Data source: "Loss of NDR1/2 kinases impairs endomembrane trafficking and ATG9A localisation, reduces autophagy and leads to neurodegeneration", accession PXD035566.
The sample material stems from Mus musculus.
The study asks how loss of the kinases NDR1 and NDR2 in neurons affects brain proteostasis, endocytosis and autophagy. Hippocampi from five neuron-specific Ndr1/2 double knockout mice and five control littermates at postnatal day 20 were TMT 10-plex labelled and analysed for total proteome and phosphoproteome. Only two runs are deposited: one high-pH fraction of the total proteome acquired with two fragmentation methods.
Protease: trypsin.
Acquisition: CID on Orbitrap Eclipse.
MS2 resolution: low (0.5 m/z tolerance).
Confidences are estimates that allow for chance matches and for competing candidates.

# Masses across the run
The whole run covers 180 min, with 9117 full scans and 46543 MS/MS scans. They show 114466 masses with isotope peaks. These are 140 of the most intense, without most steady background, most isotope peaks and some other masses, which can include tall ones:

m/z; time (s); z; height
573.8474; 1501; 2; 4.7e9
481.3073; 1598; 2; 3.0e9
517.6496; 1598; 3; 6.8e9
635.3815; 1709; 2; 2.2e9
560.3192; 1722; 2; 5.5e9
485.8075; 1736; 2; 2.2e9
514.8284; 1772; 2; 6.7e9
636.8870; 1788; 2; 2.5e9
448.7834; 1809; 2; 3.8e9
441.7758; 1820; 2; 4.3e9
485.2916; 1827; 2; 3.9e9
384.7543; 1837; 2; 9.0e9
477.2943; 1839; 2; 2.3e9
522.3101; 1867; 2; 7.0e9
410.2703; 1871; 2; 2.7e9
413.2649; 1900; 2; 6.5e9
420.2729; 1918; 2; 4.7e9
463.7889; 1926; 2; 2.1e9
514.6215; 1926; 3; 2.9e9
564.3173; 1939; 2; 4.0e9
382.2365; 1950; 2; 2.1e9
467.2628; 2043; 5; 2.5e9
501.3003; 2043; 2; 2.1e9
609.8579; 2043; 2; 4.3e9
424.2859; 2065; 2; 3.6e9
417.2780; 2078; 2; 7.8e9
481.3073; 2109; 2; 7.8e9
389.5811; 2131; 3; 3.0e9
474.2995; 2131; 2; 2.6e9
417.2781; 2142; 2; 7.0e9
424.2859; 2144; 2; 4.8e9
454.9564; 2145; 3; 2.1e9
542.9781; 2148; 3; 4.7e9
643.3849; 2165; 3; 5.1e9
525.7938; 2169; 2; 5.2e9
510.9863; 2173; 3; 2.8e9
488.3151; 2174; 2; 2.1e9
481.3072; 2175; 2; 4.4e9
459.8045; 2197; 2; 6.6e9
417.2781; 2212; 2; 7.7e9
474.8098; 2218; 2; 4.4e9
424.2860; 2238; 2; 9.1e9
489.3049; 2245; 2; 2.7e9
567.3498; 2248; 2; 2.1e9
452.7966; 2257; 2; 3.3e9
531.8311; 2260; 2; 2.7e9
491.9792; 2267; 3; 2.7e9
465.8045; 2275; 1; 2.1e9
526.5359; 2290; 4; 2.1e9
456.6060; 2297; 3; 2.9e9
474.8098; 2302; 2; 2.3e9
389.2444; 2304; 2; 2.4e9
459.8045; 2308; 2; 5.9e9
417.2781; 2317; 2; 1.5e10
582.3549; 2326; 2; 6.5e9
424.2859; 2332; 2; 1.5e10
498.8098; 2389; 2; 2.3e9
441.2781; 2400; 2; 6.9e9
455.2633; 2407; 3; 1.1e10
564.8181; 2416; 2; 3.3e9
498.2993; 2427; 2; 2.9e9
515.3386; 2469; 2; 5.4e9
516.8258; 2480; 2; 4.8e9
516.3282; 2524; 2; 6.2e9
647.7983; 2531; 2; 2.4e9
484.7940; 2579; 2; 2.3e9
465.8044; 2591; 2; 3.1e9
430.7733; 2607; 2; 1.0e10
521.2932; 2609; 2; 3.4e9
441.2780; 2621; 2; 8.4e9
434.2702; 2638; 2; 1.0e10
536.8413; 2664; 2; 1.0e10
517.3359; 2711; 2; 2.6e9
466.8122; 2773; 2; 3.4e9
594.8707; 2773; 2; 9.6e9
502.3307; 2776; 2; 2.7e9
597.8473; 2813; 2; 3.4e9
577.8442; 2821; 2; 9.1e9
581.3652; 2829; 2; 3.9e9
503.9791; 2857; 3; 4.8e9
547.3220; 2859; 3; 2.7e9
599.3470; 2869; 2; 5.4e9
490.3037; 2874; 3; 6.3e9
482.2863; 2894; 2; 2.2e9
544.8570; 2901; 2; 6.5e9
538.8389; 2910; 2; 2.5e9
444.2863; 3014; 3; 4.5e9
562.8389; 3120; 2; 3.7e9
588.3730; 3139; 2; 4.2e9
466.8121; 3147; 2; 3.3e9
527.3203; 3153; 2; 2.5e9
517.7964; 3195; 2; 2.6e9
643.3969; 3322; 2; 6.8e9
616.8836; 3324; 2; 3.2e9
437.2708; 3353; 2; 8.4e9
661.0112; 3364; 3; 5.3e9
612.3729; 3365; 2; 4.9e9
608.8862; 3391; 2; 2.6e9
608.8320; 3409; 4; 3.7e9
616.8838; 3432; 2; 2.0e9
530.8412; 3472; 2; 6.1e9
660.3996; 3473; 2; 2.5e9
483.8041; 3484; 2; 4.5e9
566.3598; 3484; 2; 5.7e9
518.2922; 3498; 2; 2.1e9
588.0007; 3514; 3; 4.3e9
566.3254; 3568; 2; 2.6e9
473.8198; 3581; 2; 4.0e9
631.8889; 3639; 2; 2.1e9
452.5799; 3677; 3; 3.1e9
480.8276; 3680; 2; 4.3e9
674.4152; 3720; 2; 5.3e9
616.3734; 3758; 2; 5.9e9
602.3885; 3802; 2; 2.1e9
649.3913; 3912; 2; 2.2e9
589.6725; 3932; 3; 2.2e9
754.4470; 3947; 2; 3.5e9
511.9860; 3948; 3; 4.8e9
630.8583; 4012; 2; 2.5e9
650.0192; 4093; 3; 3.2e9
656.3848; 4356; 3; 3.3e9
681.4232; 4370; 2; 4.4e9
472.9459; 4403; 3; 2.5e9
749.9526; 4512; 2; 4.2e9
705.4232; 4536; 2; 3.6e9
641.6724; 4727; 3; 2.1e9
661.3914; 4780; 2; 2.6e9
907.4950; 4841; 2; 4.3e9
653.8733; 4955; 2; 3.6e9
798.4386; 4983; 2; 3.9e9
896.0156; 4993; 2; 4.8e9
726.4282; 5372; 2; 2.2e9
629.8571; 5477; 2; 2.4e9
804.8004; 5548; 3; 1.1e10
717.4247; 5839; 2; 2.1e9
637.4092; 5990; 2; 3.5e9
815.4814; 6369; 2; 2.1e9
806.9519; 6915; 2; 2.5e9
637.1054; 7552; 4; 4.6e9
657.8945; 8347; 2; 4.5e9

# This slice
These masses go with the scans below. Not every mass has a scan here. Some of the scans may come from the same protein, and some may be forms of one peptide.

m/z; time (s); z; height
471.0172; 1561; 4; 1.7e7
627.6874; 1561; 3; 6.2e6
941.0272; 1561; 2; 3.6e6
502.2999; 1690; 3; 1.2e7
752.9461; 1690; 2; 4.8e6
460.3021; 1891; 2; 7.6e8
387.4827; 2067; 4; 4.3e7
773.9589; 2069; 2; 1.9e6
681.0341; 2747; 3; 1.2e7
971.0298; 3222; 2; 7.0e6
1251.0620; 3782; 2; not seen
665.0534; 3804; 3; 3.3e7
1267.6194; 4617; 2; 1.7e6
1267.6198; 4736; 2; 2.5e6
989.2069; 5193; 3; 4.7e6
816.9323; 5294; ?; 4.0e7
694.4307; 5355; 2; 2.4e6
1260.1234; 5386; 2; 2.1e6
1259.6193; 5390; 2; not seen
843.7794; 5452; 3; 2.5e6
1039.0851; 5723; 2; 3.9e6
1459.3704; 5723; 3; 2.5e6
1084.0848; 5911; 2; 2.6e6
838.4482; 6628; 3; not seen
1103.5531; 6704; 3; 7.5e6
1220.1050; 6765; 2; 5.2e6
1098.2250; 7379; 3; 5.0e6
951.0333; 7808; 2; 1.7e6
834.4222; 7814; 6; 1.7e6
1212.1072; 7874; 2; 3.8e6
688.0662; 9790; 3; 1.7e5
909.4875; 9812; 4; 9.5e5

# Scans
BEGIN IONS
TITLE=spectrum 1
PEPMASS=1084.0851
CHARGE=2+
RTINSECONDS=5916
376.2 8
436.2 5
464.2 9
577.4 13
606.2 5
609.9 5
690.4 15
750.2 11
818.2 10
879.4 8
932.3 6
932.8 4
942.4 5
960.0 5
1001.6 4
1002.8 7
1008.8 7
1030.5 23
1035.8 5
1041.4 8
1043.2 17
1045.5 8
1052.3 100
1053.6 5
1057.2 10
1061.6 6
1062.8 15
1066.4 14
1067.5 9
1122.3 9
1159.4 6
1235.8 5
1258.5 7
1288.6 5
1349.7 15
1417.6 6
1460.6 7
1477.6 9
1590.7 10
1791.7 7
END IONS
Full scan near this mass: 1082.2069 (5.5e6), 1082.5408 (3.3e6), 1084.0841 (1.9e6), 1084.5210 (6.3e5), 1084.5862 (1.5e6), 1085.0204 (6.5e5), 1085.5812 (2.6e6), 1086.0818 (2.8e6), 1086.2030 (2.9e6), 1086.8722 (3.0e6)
Top hit: (tmt)-AYLLQNLNEEGSTEK(tmt)
Posterior probability: 0.99
Source protein: E3 ubiquitin-protein ligase UBR4 (Ubr4, A2AN08)
Explained peaks: y1 = 376.2, a2 = 436.2, b2 = 464.2, b3 = 577.4, y3 = 606.2, b4 = 690.4, y5 = 750.2, b5 = 818.2, y6 = 879.4, b6 = 932.3, b7 = 1045.5, y8 = 1122.3, b8 = 1159.4, b9 = 1288.6, y10 = 1349.7, b10 = 1417.6, y11-NH3 = 1460.6, y11 = 1477.6, y12 = 1590.7, b14 = 1791.7

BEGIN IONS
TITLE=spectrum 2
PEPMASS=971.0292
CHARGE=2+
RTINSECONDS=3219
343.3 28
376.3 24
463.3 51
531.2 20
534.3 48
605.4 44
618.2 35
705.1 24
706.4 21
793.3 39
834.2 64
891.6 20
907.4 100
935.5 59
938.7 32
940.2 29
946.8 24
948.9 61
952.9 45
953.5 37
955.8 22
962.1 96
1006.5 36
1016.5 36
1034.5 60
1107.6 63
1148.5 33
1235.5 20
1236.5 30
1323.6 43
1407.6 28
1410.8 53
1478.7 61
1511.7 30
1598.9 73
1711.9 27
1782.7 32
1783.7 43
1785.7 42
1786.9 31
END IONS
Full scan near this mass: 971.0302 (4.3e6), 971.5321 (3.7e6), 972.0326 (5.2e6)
Top hit: (tmt)-LSTSSETVNSTAASK(tmt)
Posterior probability: 0.99
Source protein: Neuronal tyrosine-phosphorylated phosphoinositide-3-kinase adapter 2 (Nyap2, Q8BM65)
Explained peaks: b1 = 343.3, y1 = 376.3, y2 = 463.3, b3 = 531.2, y3 = 534.3, y4 = 605.4, b4 = 618.2, b5 = 705.1, y5 = 706.4, y6 = 793.3, b6 = 834.2, y7 = 907.4, b7 = 935.5, p-H2O++ = 962.1, y8 = 1006.5, b8-H2O = 1016.5, b8 = 1034.5, y9 = 1107.6, b9 = 1148.5, b10 = 1235.5, y10 = 1236.5, y11 = 1323.6, b12 = 1407.6, y12 = 1410.8, b13 = 1478.7, y13 = 1511.7, y14 = 1598.9

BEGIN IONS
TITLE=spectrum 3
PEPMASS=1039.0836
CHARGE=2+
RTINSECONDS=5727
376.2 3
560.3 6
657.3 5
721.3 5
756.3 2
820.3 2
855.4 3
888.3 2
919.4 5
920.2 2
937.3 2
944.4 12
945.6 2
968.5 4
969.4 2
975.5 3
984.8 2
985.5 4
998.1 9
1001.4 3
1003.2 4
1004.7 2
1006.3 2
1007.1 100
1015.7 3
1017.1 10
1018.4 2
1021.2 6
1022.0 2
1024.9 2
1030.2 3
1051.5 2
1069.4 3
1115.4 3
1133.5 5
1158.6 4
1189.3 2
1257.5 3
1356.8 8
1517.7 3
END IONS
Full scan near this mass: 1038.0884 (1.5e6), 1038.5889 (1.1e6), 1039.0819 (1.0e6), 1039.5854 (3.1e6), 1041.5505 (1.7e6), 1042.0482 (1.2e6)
Top hit: (tmt)-QM(ox)TDVVLTPATDALK(tmt)
Posterior probability: 0.90
Source protein: Nuclear pore complex protein Nup93 (Nup93, Q8BJ71)
Explained peaks: y1 = 376.2, y3 = 560.3, y4-H2O = 657.3, b4 = 721.3, b5 = 820.3, b6 = 919.4, b6 isotope = 920.2, y7 = 944.4, y7 isotope = 945.6, p-H2O++ = 1030.2, b8-H2O = 1115.4, b8 = 1133.5, y9 = 1158.6, y10 = 1257.5, y11 = 1356.8, b12 = 1517.7

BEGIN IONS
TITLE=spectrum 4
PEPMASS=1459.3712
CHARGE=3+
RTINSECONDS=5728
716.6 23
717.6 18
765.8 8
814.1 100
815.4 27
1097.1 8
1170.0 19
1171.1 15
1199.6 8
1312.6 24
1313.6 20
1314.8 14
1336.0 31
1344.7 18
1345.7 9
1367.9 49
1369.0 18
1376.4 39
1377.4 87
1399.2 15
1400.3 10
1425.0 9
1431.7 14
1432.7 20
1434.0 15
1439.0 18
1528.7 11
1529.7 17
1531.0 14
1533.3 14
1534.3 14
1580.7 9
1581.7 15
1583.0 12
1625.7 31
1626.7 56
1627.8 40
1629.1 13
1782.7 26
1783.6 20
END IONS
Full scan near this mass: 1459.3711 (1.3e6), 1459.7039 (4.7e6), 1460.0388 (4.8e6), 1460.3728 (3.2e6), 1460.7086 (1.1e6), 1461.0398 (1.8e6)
Top hit: (tmt)-AAEAAASAYYNPGNPHNVYM(ox)PTSQPPPPPYYPPEDK(tmt)
Posterior probability: 0.60
Source protein: WW domain-binding protein 2 (Wbp2, P97765), if the peptide is right
Explained peaks: y10++ = 716.6, y5 = 814.1, b20++ = 1170.0, b11 = 1312.6, b11 isotope = 1313.6, y34+++ = 1336.0, b24++ = 1376.4, b25++ = 1425.0, y10 = 1431.7, y11 = 1528.7, b14 = 1580.7, y12 = 1625.7

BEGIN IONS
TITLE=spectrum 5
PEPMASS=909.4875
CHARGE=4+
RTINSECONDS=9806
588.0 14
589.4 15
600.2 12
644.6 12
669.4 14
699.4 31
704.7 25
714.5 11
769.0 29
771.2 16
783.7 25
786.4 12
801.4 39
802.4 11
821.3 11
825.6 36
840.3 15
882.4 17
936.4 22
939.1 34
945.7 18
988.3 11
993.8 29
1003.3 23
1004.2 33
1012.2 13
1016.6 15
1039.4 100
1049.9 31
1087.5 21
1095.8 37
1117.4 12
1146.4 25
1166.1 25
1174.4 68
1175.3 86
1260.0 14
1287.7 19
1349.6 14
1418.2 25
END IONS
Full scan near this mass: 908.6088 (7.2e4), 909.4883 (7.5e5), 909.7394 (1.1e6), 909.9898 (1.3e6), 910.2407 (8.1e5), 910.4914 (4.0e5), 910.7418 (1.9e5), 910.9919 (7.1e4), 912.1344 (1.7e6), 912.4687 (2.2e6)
Top hit: (tmt)-LEQVSSDEGIGTLAENLLEALREHPDVNK(tmt)
Posterior probability: 0.99
Source protein: E3 ubiquitin-protein ligase UBR4 (Ubr4, A2AN08)
Explained peaks: b9++ = 588.0, y3 = 589.4, b3 = 600.2, y15+++ or y9++ = 669.4, b4 = 699.4, y10++ = 704.7, y11++ = 769.0, y19+++ = 783.7, b5 = 786.4, y5 = 801.4, y5 isotope = 802.4, y20+++ = 821.3, y12++ = 825.6, y21+++ = 840.3, y14++ = 939.1, b24+++ = 945.7, b17++ = 993.8, y16++ = 1039.4, b28+++ or y17-NH3++ = 1087.5, y17++ = 1095.8, y18++ = 1146.4, y19++ or b9 = 1174.4, y21++ = 1260.0, b10 = 1287.7, b23++ = 1349.6, b24++ = 1418.2

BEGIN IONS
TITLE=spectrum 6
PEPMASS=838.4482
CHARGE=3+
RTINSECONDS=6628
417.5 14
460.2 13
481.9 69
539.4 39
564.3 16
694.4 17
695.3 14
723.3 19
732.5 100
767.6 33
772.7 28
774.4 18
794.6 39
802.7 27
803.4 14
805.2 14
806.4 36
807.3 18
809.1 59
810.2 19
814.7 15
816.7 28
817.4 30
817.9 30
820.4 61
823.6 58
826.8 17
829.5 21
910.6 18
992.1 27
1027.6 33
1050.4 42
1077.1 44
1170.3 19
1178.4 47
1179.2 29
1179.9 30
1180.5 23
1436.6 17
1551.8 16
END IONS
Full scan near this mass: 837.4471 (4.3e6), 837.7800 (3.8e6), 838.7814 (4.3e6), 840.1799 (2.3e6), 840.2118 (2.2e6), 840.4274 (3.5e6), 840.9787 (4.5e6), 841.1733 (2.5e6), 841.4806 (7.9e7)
Top hit: (tmt)-MVAYLQDSALDDERLTSK(tmt)
Posterior probability: 0.99
Source protein: GRB10-interacting GYF protein 2 (Gigyf2, Q6Y7W8)
Explained peaks: y5++ = 417.5, b2 = 460.2, y6++ = 481.9, y7++ = 539.4, y3 = 564.3, b4 = 694.4, y11++ = 732.5, b12-H2O++ = 767.6, y15++ = 992.1, y16++ = 1027.6, b7 = 1050.4, y17++ = 1077.1, b11 = 1436.6, b12 = 1551.8

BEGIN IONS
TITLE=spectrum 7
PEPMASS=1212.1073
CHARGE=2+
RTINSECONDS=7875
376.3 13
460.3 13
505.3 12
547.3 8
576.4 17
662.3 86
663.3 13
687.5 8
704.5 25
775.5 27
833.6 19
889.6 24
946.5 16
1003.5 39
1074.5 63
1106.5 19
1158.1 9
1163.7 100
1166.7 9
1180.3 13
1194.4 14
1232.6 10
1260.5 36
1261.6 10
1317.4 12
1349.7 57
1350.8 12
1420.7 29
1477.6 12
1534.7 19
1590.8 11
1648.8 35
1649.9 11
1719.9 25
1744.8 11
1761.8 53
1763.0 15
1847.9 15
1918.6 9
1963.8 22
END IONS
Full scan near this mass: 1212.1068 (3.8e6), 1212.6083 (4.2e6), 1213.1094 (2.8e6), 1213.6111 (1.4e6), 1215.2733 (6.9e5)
Top hit: (tmt)-MVSDINNAWGC(cam)LEQAEK(tmt)
Posterior probability: 0.99
Source protein: Alpha-actinin-1 (Actn1, Q7TPR4)
Explained peaks: y1 = 376.3, b2 = 460.3, y2 = 505.3, b3 = 547.3, y3 = 576.4, b4 = 662.3, b4 isotope = 663.3, y4-NH3 = 687.5, y4 = 704.5, b5 = 775.5, y5 = 833.6, b6 = 889.6, y6 = 946.5, b7 = 1003.5, b8 = 1074.5, y7 = 1106.5, y8 = 1163.7, a9 = 1232.6, b9 = 1260.5, b9 isotope = 1261.6, b10 = 1317.4, y9 = 1349.7, y9 isotope = 1350.8, y10 = 1420.7, b11 = 1477.6, y11 = 1534.7, b12 = 1590.8, y12 = 1648.8, y12 isotope = 1649.9, b13 = 1719.9, y13-NH3 = 1744.8, y13 = 1761.8, y13 isotope = 1763.0, b14 = 1847.9, y15 = 1963.8

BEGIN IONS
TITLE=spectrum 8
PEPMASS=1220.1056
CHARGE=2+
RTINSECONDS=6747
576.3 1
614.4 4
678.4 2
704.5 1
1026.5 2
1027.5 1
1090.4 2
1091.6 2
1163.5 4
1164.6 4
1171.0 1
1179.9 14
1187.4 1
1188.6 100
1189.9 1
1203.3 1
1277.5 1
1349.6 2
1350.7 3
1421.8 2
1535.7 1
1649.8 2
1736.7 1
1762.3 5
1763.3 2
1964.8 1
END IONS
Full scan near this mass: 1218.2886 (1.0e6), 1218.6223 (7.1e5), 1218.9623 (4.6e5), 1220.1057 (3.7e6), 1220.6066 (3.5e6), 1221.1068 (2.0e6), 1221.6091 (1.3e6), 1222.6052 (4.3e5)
Relative to scan 7, this peptide measures about 16.00 Da heavier. The peaks in common include that scan's y3, y4 and y8. Moved by the same mass: scan 7's b4 to 678.4.
Top hit: (tmt)-M(ox)VSDINNAWGC(cam)LEQAEK(tmt)
Posterior probability: 0.90
Source protein: Alpha-actinin-1 (Actn1, Q7TPR4)
Explained peaks: y3 = 576.3, b4 = 678.4, y4 = 704.5, y8 = 1163.5, y8 isotope = 1164.6

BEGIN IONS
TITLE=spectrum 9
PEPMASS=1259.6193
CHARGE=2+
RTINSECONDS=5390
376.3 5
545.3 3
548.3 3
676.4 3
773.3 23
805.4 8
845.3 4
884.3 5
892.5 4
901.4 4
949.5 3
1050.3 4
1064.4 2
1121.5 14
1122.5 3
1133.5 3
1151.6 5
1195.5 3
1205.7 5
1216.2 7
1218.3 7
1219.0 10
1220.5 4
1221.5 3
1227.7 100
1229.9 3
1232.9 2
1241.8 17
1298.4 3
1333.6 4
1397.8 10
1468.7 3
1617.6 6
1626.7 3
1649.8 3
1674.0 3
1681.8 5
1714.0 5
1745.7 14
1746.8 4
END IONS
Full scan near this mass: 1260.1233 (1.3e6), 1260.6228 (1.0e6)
Top hit: (tmt)-ALMMESGTTM(ox)VGYQPQGDK(tmt)
Posterior probability: 0.99
Source protein: Glutamate decarboxylase 1 (Gad1, P48318)
Explained peaks: y1 = 376.3, b3 = 545.3, y3 = 548.3, y5 = 773.3, b5 = 805.4, y6-NH3 = 884.3, b6 = 892.5, y6 = 901.4, b7 = 949.5, b8 = 1050.3, y7 = 1064.4, y8 = 1121.5, y8 isotope = 1122.5, b9-H2O = 1133.5, b9 = 1151.6, y9 = 1220.5, y9 isotope = 1221.5, b10 = 1298.4, b11 = 1397.8, y11 = 1468.7, b13 = 1617.6, y13 = 1626.7, y14 = 1714.0, b14 = 1745.7, b14 isotope = 1746.8

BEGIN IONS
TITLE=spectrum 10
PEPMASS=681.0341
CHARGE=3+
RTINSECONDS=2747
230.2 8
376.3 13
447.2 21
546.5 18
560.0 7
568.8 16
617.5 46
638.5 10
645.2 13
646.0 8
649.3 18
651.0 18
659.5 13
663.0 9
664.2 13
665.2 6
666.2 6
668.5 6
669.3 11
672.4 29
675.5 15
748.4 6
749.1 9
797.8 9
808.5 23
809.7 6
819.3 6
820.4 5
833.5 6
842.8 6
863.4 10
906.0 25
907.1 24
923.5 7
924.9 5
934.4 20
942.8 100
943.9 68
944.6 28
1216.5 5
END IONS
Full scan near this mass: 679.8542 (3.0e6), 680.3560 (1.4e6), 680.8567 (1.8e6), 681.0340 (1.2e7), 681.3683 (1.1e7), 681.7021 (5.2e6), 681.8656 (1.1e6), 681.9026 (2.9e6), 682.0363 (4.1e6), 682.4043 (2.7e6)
Top hit: (tmt)-SSVC(cam)QNGRDYVVAK(tmt)
Posterior probability: 0.99
Source protein: Sortilin (Sort1, Q6PHU5)
Explained peaks: y1 = 376.3, y2 = 447.2, y3 = 546.5, y8++ = 568.8, b9++ = 617.5, b4-H2O or y4 = 645.2, b11++ = 748.4, b12++ = 797.8, y5 = 808.5, y5 isotope = 809.7, y12++ = 819.3, b13++ = 833.5, y13++ = 863.4, y6 = 923.5, b9-NH3 = 1216.5

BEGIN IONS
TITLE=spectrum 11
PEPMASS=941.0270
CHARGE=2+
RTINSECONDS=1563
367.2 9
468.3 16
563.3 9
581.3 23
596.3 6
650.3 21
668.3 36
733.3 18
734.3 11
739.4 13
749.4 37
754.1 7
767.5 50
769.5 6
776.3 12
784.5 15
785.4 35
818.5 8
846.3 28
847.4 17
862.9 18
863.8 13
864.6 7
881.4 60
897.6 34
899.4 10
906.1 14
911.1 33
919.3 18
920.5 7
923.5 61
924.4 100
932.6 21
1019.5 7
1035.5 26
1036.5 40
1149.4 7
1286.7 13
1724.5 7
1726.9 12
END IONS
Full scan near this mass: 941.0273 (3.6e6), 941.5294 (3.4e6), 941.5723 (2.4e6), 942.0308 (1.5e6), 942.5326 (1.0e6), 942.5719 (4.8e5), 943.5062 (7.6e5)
Top hit: (tmt)-THQHIPYRENK(tmt)
Posterior probability: 0.99
Source protein: Casein kinase I isoform delta (Csnk1d, Q9DC28) (or a close relative)
Explained peaks: b2 = 468.3, b3 = 596.3, b4 = 733.3, b4 isotope = 734.3, y10++ = 776.3, a5 = 818.5, b5 = 846.3, b5 isotope = 847.4, y6 = 1035.5

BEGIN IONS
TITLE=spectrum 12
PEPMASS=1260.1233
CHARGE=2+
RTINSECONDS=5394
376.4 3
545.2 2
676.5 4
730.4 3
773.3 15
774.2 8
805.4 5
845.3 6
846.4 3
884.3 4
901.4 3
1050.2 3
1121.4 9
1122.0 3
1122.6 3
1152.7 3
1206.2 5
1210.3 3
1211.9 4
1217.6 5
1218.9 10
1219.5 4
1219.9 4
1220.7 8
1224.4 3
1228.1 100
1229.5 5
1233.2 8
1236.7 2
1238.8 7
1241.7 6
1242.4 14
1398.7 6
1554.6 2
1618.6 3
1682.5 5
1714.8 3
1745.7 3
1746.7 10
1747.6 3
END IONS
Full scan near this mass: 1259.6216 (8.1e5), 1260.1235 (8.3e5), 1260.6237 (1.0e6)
Top hit: (tmt)-ALMMESGTTM(ox)VGYQPQGDK(tmt) as its M+1 isotope
Posterior probability: 0.90
Source protein: Glutamate decarboxylase 1 (Gad1, P48318)
Explained peaks: y1 = 376.4, b3 = 545.2, y5 = 773.3, y5 isotope = 774.2, b5 = 805.4, y6 = 901.4, y8 = 1121.4, y9 = 1220.7, b14 = 1745.7

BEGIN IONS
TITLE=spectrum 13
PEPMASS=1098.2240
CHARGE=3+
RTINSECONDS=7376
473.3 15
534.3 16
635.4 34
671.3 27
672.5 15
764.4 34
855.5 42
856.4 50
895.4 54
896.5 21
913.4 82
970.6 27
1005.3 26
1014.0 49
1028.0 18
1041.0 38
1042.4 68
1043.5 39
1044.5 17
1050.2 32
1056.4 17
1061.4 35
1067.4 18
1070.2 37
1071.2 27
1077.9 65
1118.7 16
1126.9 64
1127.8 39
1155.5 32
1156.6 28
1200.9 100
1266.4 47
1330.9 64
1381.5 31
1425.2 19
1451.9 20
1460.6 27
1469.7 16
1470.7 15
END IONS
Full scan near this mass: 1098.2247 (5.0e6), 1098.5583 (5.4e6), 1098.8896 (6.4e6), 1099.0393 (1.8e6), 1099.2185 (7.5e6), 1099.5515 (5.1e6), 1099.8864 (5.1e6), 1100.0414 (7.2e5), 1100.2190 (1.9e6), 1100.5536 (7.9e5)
Top hit: (tmt)-RAVEFQEAQAYADDNSLLFMETSAK(tmt)
Posterior probability: 0.90
Source protein: Ras-related protein Rab-5C (Rab5c, P35278)
Explained peaks: y3 = 534.3, y4 = 635.4, b10-H2O++ = 671.3, y5 = 764.4, y6 = 895.4, y6 isotope = 896.5, y7 = 1042.4, y7 isotope = 1043.5, y17++ = 1067.4, y8 = 1155.5, y8 isotope = 1156.6, y11 = 1469.7, y11 isotope = 1470.7

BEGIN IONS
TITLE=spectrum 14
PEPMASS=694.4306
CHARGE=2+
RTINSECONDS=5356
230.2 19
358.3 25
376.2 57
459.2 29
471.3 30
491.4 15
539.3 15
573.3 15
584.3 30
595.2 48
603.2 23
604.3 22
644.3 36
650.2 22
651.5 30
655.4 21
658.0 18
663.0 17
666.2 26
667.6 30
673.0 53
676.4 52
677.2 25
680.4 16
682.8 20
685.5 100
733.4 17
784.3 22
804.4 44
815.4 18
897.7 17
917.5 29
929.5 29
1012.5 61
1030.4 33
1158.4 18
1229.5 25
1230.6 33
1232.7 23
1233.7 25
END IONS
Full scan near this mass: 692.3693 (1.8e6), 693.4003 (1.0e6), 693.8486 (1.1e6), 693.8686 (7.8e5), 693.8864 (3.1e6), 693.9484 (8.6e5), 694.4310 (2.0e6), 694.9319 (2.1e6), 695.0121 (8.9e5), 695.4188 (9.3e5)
Top hit: (tmt)-QLIAEIDK(tmt)
Posterior probability: 0.99
Source protein: Centrin-4 (Cetn4, Q8K4K1)
Explained peaks: b1 or y1-H2O = 358.3, y1 = 376.2, y6++ = 459.2, b2 = 471.3, y2 = 491.4, b3 = 584.3, y3 = 604.3, b4 = 655.4, p-H2O++ = 685.5, y4 = 733.4, b5 = 784.3, y5 = 804.4, b6 = 897.7, y6 = 917.5, b7 = 1012.5, y7 = 1030.4

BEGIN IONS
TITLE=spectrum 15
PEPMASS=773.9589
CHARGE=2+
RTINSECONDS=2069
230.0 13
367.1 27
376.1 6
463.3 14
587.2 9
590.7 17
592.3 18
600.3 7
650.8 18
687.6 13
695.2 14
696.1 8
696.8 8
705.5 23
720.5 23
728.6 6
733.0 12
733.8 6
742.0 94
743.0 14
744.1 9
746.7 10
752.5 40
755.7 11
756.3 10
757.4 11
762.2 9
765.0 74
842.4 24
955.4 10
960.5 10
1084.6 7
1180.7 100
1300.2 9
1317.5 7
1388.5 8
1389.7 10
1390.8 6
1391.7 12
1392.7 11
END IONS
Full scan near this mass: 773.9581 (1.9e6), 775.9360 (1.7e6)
Top hit: (tmt)-HPQLHIESK(tmt)
Posterior probability: 0.99
Source protein: Casein kinase I isoform delta (Csnk1d, Q9DC28) (or a close relative)
Explained peaks: b1 = 367.1, y1 = 376.1, y2 = 463.3, y8++ = 590.7, y3 or b3 = 592.3, y4 or b4 = 705.5, p-H2O++ = 765.0, y5 or b5 = 842.4, y6 or b6 = 955.4, b7 = 1084.6, y8 = 1180.7

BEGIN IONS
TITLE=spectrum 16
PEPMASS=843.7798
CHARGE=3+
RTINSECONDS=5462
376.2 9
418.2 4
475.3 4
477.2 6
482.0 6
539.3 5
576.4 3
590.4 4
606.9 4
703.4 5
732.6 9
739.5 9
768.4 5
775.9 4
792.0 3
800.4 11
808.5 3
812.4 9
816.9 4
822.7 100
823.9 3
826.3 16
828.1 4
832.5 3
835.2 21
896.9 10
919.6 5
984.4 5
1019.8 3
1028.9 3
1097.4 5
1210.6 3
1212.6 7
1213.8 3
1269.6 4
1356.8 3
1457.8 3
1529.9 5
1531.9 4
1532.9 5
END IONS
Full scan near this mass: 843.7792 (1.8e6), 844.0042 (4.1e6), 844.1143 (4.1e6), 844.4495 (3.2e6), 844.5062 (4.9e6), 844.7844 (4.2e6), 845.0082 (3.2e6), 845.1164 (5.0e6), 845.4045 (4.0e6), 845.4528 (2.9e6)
Compared with scan 6, this peptide measures about 15.99 Da heavier. Recurring here: scan 6's y6++, y7++ and y11++.
Top hit: (tmt)-M(ox)VAYLQDSALDDERLTSK(tmt)
Posterior probability: 0.90
Source protein: GRB10-interacting GYF protein 2 (Gigyf2, Q6Y7W8)
Explained peaks: y1 = 376.2, y6++ = 482.0, y7++ = 539.3, y11++ = 732.6

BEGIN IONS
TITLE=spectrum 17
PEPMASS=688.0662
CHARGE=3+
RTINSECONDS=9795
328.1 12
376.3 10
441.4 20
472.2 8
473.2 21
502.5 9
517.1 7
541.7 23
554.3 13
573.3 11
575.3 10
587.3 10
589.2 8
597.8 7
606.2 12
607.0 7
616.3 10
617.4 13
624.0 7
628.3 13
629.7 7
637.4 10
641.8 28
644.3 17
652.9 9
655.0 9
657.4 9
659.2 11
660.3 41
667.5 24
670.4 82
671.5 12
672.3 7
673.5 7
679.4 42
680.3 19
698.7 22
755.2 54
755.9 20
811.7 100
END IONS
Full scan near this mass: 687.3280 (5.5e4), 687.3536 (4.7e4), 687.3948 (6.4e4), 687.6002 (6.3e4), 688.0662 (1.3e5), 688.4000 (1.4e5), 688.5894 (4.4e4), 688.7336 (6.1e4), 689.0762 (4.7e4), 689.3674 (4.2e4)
Top hit: no confident match

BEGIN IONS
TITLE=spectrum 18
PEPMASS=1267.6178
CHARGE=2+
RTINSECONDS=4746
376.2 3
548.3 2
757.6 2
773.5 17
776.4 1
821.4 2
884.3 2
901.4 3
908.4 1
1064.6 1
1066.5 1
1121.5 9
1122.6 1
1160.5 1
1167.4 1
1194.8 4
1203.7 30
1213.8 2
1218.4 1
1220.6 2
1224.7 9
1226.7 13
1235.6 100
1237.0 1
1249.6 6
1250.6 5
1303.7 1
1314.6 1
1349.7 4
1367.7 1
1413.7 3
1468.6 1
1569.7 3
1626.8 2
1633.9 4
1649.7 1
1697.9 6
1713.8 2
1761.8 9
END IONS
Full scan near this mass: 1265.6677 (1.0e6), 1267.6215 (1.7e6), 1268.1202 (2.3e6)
Relative to scan 9, this peptide measures about 16.00 Da heavier. Recurring here: scan 9's y1, y3, y5, y6, y7, y8, y9 and y14. Moved by the same mass: scan 9's b5 to 821.4, b6 to 908.4, b8 to 1066.5, b10 to 1314.6, b11 to 1413.7.
Top hit: (tmt)-ALM(ox)MESGTTM(ox)VGYQPQGDK(tmt)
Posterior probability: 0.55
Next best: (tmt)-ALMM(ox)ESGTTM(ox)VGYQPQGDK(tmt) - 0.45
Positional isomers that this scan does not fully resolve.
Source protein: Glutamate decarboxylase 1 (Gad1, P48318)
Explained peaks (first sequence): y1 = 376.2, y3 = 548.3, y5 = 773.5, b5 = 821.4, y6 = 901.4, b6 = 908.4, y7 = 1064.6, b8 = 1066.5, y8 = 1121.5, y8 isotope = 1122.6, y9-NH3 = 1203.7, y9 = 1220.6, b10 = 1314.6, y10-H2O = 1349.7, b11 = 1413.7, y12 = 1569.7, b13 = 1633.9, y14 = 1713.8, b14 = 1761.8

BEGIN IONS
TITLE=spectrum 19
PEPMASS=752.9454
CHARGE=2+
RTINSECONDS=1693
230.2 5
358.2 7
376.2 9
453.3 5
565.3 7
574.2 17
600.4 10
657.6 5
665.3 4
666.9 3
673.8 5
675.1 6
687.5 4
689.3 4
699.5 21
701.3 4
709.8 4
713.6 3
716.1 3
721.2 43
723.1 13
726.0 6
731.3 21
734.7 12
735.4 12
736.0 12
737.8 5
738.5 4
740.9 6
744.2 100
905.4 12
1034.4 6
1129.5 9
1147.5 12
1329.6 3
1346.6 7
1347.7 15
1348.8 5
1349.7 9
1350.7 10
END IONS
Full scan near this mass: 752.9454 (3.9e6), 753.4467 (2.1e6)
Top hit: (tmt)-QLESSQARK(tmt)
Posterior probability: 0.99
Source protein: E3 ubiquitin-protein ligase UBR4 (Ubr4, A2AN08)
Explained peaks: y1 = 376.2, y8++ = 574.2, b3 = 600.4, b4 = 687.5, y4 = 731.3, p-H2O++ = 744.2, y6 = 905.4, y7 = 1034.4, b8 = 1129.5, y8 = 1147.5

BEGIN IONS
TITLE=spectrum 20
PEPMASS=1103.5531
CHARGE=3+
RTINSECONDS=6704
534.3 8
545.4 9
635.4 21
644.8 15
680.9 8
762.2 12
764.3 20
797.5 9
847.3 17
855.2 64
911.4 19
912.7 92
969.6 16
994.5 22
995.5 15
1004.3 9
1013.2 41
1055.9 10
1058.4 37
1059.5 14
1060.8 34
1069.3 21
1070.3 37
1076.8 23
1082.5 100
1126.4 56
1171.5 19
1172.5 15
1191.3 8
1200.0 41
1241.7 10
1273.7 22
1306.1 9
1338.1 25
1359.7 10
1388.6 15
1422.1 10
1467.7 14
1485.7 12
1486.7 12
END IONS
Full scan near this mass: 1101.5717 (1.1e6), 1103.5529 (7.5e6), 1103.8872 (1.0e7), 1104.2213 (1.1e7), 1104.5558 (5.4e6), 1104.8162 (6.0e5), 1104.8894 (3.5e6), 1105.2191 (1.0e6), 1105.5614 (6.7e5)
Relative to scan 13, this peptide measures about 15.99 Da heavier. Recurring here: scan 13's y3, y4 and y5. Shifted by that mass: scan 13's y6 to 911.4, y7 to 1058.4, y8 to 1171.5, y11 to 1485.7.
Top hit: (tmt)-RAVEFQEAQAYADDNSLLFM(ox)ETSAK(tmt)
Posterior probability: 0.99
Source protein: Ras-related protein Rab-5C (Rab5c, P35278)
Explained peaks: y3 = 534.3, b7++ = 545.4, y4 = 635.4, b9++ = 644.8, b10++ = 680.9, y5 = 764.3, b12++ = 797.5, b13++ = 855.2, y6 = 911.4, b14++ = 912.7, b15++ = 969.6, b16++ = 1013.2, y7 = 1058.4, y7 isotope = 1059.5, b17++ = 1069.3, b18++ = 1126.4, y8 = 1171.5, y8 isotope = 1172.5, b19++ = 1200.0, b10 = 1359.7, b22++ = 1388.6, y11 = 1485.7, y11 isotope = 1486.7

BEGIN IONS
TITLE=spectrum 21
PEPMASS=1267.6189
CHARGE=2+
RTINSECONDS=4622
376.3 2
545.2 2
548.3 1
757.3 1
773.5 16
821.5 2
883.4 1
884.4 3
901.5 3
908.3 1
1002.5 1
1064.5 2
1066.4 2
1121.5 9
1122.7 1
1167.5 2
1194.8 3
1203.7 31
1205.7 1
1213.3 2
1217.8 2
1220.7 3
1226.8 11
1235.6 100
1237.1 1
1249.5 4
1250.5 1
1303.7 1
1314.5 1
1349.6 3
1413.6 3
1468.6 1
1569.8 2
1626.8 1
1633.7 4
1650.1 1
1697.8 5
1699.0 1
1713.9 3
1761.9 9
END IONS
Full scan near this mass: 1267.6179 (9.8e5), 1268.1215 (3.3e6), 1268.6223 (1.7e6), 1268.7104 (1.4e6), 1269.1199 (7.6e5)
Against scan 9, the neutral mass is about 16.00 Da heavier. Shared peaks include that scan's y1, y3, y5, y6, y8, y9 and y14. Moved by the same mass: scan 9's b9 to 1167.5, b11 to 1413.6, b13 to 1633.7, b14 to 1761.9.
Top hit: (tmt)-ALMM(ox)ESGTTM(ox)VGYQPQGDK(tmt)
Posterior probability: 0.80
Next best: (tmt)-ALM(ox)MESGTTM(ox)VGYQPQGDK(tmt) - 0.20
Positional isomers that this scan does not fully resolve.
Source protein: Glutamate decarboxylase 1 (Gad1, P48318)
Explained peaks (first sequence): y1 = 376.3, y3 = 548.3, y5 = 773.5, y6-NH3 = 884.4, y6 = 901.5, y8 = 1121.5, y8 isotope = 1122.7, b9 = 1167.5, y9-NH3 = 1203.7, y9 = 1220.7, y10-H2O = 1349.6, b11 = 1413.6, y12 = 1569.8, b13 = 1633.7, y14 = 1713.9, b14 = 1761.9

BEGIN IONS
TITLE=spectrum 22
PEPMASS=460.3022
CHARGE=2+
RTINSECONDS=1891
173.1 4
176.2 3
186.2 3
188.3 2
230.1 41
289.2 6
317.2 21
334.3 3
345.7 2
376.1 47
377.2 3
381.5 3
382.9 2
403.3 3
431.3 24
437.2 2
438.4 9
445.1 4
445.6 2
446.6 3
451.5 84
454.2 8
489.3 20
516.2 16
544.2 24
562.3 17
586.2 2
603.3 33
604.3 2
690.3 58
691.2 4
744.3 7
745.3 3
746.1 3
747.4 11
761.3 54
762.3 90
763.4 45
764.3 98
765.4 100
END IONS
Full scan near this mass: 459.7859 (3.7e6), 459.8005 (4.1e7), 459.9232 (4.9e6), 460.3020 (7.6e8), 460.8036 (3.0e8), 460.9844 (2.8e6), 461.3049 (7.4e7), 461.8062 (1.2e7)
Top hit: no peptide assigned

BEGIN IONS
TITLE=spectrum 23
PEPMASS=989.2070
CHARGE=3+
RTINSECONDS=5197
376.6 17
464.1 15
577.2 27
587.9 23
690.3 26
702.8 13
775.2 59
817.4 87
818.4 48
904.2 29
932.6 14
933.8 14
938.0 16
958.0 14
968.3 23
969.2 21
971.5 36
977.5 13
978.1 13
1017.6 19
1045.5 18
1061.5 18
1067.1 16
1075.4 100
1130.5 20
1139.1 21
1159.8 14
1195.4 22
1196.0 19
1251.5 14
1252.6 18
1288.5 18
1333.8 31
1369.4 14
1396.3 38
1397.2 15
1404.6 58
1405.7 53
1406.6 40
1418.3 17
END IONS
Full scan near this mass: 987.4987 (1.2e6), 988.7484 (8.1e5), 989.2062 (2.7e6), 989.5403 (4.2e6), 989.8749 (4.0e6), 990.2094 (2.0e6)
Against scan 1, this peptide measures about 798.44 Da heavier. Shared peaks include that scan's b2, b3, b4, b7 and b9. Moved by the same mass: that scan's y3 to 1404.6 (y8 here).
Top hit: (tmt)-AYLLQNLNEEGSTEK(tmt)PSQEK(tmt)
Posterior probability: 0.99
Source protein: E3 ubiquitin-protein ligase UBR4 (Ubr4, A2AN08)
Explained peaks: b2 = 464.1, b3 = 577.2, y6++ = 587.9, b4 = 690.3, y8++ = 702.8, y10++ = 775.2, y5 = 817.4, y12++ = 904.2, y14++ = 1017.6, b7 = 1045.5, b15++ = 1075.4, y17++ = 1195.4, y18++ = 1251.5, b9 = 1288.5, y8 = 1404.6, y8 isotope = 1405.7

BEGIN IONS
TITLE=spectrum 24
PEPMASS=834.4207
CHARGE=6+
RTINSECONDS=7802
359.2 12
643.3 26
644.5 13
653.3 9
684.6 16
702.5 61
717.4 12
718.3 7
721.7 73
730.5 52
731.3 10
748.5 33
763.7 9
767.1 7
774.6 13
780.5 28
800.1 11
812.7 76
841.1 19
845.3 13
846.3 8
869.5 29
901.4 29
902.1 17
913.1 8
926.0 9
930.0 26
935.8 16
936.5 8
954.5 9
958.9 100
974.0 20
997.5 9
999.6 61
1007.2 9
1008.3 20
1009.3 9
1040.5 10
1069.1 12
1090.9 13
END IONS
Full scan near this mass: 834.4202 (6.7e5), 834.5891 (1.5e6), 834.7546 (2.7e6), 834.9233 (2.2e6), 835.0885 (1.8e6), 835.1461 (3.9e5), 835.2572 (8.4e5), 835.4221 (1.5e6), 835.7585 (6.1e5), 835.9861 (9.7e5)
Top hit: (tmt)-K(tmt)HEAFESDLAAHQDRVEQIAAIAQELNELDYYDSPSVNAR
Posterior probability: 0.60
Source protein: Alpha-actinin-1 (Actn1, Q7TPR4), if the peptide is right
Explained peaks: y6 = 643.3, b7++ = 644.5, y7 = 730.5, y7 isotope = 731.3, y8 = 845.3, y8 isotope = 846.3, b23+++ = 997.5, y9 = 1008.3, y9 isotope = 1009.3

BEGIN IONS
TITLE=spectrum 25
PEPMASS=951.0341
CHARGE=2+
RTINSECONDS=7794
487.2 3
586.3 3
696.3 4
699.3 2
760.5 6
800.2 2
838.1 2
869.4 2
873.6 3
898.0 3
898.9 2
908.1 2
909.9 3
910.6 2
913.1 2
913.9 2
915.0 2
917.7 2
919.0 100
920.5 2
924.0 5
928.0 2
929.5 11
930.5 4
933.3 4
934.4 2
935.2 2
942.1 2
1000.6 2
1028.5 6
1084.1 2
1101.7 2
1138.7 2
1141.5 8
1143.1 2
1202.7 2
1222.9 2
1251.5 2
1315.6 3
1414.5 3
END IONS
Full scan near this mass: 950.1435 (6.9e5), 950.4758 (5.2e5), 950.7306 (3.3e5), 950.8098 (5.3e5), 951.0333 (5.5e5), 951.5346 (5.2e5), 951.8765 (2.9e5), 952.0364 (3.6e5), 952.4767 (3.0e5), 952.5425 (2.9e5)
Top hit: (tmt)-QEVLTEVIPM(ox)LEVR
Posterior probability: 0.99
Source protein: Syntaxin-binding protein 5 (Stxbp5, Q8K400)
Explained peaks: b2 = 487.2, b3 = 586.3, b4 = 699.3, y6 = 760.5, y7 = 873.6, b6 = 929.5, b6 isotope = 930.5, b7 = 1028.5, b8 = 1141.5, y11 = 1315.6, y12 = 1414.5

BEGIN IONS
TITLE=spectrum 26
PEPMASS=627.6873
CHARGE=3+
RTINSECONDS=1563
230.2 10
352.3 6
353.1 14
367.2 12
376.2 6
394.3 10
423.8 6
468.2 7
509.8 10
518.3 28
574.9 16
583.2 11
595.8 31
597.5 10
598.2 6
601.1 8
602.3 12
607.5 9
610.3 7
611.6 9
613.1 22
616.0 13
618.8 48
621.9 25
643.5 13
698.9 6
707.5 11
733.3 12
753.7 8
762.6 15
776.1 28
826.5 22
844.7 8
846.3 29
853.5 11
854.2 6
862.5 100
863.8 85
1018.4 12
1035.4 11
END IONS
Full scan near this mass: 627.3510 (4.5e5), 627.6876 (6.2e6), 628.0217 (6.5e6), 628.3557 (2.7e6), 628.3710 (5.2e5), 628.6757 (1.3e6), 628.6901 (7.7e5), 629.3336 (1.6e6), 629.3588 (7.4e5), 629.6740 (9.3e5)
Same neutral mass as scan 11, at another charge and at about the same time. Recurring here: that scan's b2, b4, b5, y6 and y10++.
Top hit: (tmt)-THQHIPYRENK(tmt)
Posterior probability: 0.99
Source protein: Casein kinase I isoform delta (Csnk1d, Q9DC28) (or a close relative)
Explained peaks: b4++ = 367.2, y1 = 376.2, b5++ = 423.8, b2 = 468.2, y6++ = 518.3, y7++ = 574.9, y3-NH3 = 602.3, p-H2O+++ = 621.9, y8++ = 643.5, y9++ = 707.5, b4 = 733.3, b10++ = 753.7, y10++ = 776.1, b5 = 846.3, y6 = 1035.4

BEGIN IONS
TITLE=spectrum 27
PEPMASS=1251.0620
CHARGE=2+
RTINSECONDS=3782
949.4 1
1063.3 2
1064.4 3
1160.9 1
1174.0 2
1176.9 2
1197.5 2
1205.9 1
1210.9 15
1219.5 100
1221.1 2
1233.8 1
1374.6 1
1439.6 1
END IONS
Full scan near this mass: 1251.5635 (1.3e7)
Top hit: (tmt)-EGIC(cam)GSC(cam)AM(ox)NINGGNTLAC(cam)TR
Posterior probability: 0.60
Source protein: Succinate dehydrogenase [ubiquinone] iron-sulfur subunit, mitochondrial (Sdhb, Q9CQA3), if the peptide is right
Explained peaks: b8 = 1064.4

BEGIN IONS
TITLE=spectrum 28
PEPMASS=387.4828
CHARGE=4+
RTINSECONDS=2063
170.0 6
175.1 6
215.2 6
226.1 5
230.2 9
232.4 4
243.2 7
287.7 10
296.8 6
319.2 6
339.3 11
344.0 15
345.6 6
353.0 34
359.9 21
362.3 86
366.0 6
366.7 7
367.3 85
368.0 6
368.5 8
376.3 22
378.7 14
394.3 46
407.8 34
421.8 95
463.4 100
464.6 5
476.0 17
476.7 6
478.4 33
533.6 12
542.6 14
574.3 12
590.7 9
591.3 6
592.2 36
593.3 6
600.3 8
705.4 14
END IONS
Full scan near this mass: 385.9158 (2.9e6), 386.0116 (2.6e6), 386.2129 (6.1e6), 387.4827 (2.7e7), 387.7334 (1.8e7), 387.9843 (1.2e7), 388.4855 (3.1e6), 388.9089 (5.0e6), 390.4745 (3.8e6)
Same neutral mass as scan 15, at another charge and at about the same time. Recurring here: scan 15's b1, y1, y2 and y8++.
Top hit: (tmt)-HPQLHIESK(tmt)
Posterior probability: 0.99
Source protein: Casein kinase I isoform delta (Csnk1d, Q9DC28) (or a close relative)
Explained peaks: a1 = 339.3, y4++ or b4++ = 353.0, b7+++ or y7+++ = 362.3, b1 = 367.3, y1 = 376.3, y8+++ = 394.3, y5++ or b5++ = 421.8, y2 = 463.4, y2 isotope = 464.6, y6++ or b6++ = 478.4, y7++ or b7++ = 542.6, b3-H2O or y3-H2O = 574.3, y8++ = 590.7, y3 or b3 = 592.2, y4 or b4 = 705.4

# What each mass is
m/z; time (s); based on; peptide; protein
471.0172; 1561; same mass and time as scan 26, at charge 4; (tmt)-THQHIPYRENK(tmt); Csnk1d (or a close relative)
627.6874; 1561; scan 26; (tmt)-THQHIPYRENK(tmt); Csnk1d (or a close relative)
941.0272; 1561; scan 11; (tmt)-THQHIPYRENK(tmt); Csnk1d (or a close relative)
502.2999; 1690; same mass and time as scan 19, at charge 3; (tmt)-QLESSQARK(tmt); Ubr4
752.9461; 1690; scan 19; (tmt)-QLESSQARK(tmt); Ubr4
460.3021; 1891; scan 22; unknown; -
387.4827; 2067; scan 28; (tmt)-HPQLHIESK(tmt); Csnk1d (or a close relative)
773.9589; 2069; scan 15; (tmt)-HPQLHIESK(tmt); Csnk1d (or a close relative)
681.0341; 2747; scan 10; (tmt)-SSVC(cam)QNGRDYVVAK(tmt); Sort1
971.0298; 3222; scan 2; (tmt)-LSTSSETVNSTAASK(tmt); Nyap2
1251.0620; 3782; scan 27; (tmt)-EGIC(cam)GSC(cam)AM(ox)NINGGNTLAC(cam)TR (uncertain); Sdhb, if the peptide is right
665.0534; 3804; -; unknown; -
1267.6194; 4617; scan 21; (tmt)-ALMM(ox)ESGTTM(ox)VGYQPQGDK(tmt) (site uncertain); Gad1
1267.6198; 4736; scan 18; (tmt)-ALM(ox)MESGTTM(ox)VGYQPQGDK(tmt) (site uncertain); Gad1
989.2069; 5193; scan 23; (tmt)-AYLLQNLNEEGSTEK(tmt)PSQEK(tmt); Ubr4
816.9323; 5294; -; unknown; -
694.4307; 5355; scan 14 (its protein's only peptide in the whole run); (tmt)-QLIAEIDK(tmt); Cetn4 (rests on one peptide)
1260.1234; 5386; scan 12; (tmt)-ALMMESGTTM(ox)VGYQPQGDK(tmt) as its M+1 isotope; Gad1
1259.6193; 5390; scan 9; (tmt)-ALMMESGTTM(ox)VGYQPQGDK(tmt); Gad1
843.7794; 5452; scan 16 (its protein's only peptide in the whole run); (tmt)-M(ox)VAYLQDSALDDERLTSK(tmt); Gigyf2 (rests on one peptide)
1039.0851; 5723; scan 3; (tmt)-QM(ox)TDVVLTPATDALK(tmt); Nup93
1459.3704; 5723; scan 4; (tmt)-AAEAAASAYYNPGNPHNVYM(ox)PTSQPPPPPYYPPEDK(tmt) (uncertain); Wbp2, if the peptide is right
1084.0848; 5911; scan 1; (tmt)-AYLLQNLNEEGSTEK(tmt); Ubr4
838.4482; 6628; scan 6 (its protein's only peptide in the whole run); (tmt)-MVAYLQDSALDDERLTSK(tmt); Gigyf2 (rests on one peptide)
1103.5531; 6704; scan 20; (tmt)-RAVEFQEAQAYADDNSLLFM(ox)ETSAK(tmt); Rab5c
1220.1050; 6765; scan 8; (tmt)-M(ox)VSDINNAWGC(cam)LEQAEK(tmt); Actn1
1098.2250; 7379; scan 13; (tmt)-RAVEFQEAQAYADDNSLLFMETSAK(tmt); Rab5c
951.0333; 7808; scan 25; (tmt)-QEVLTEVIPM(ox)LEVR; Stxbp5
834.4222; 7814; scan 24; (tmt)-K(tmt)HEAFESDLAAHQDRVEQIAAIAQELNELDYYDSPSVNAR (uncertain); Actn1, if the peptide is right
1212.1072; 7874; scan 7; (tmt)-MVSDINNAWGC(cam)LEQAEK(tmt); Actn1
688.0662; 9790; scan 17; unknown; -
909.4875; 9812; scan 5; (tmt)-LEQVSSDEGIGTLAENLLEALREHPDVNK(tmt); Ubr4

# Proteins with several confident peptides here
- Scans 1, 5, 19 and 23: 4 peptides of E3 ubiquitin-protein ligase UBR4 (Ubr4, A2AN08). These scans cover residues 1174-1193, 1386-1394 and 4748-4776 of its 5180 residues.
- Scans 11, 15, 26 and 28: 2 peptides of Casein kinase I isoform delta (Csnk1d, Q9DC28). These scans cover residues 46-54 and 161-171 of its 415 residues. Each could also come from a close relative.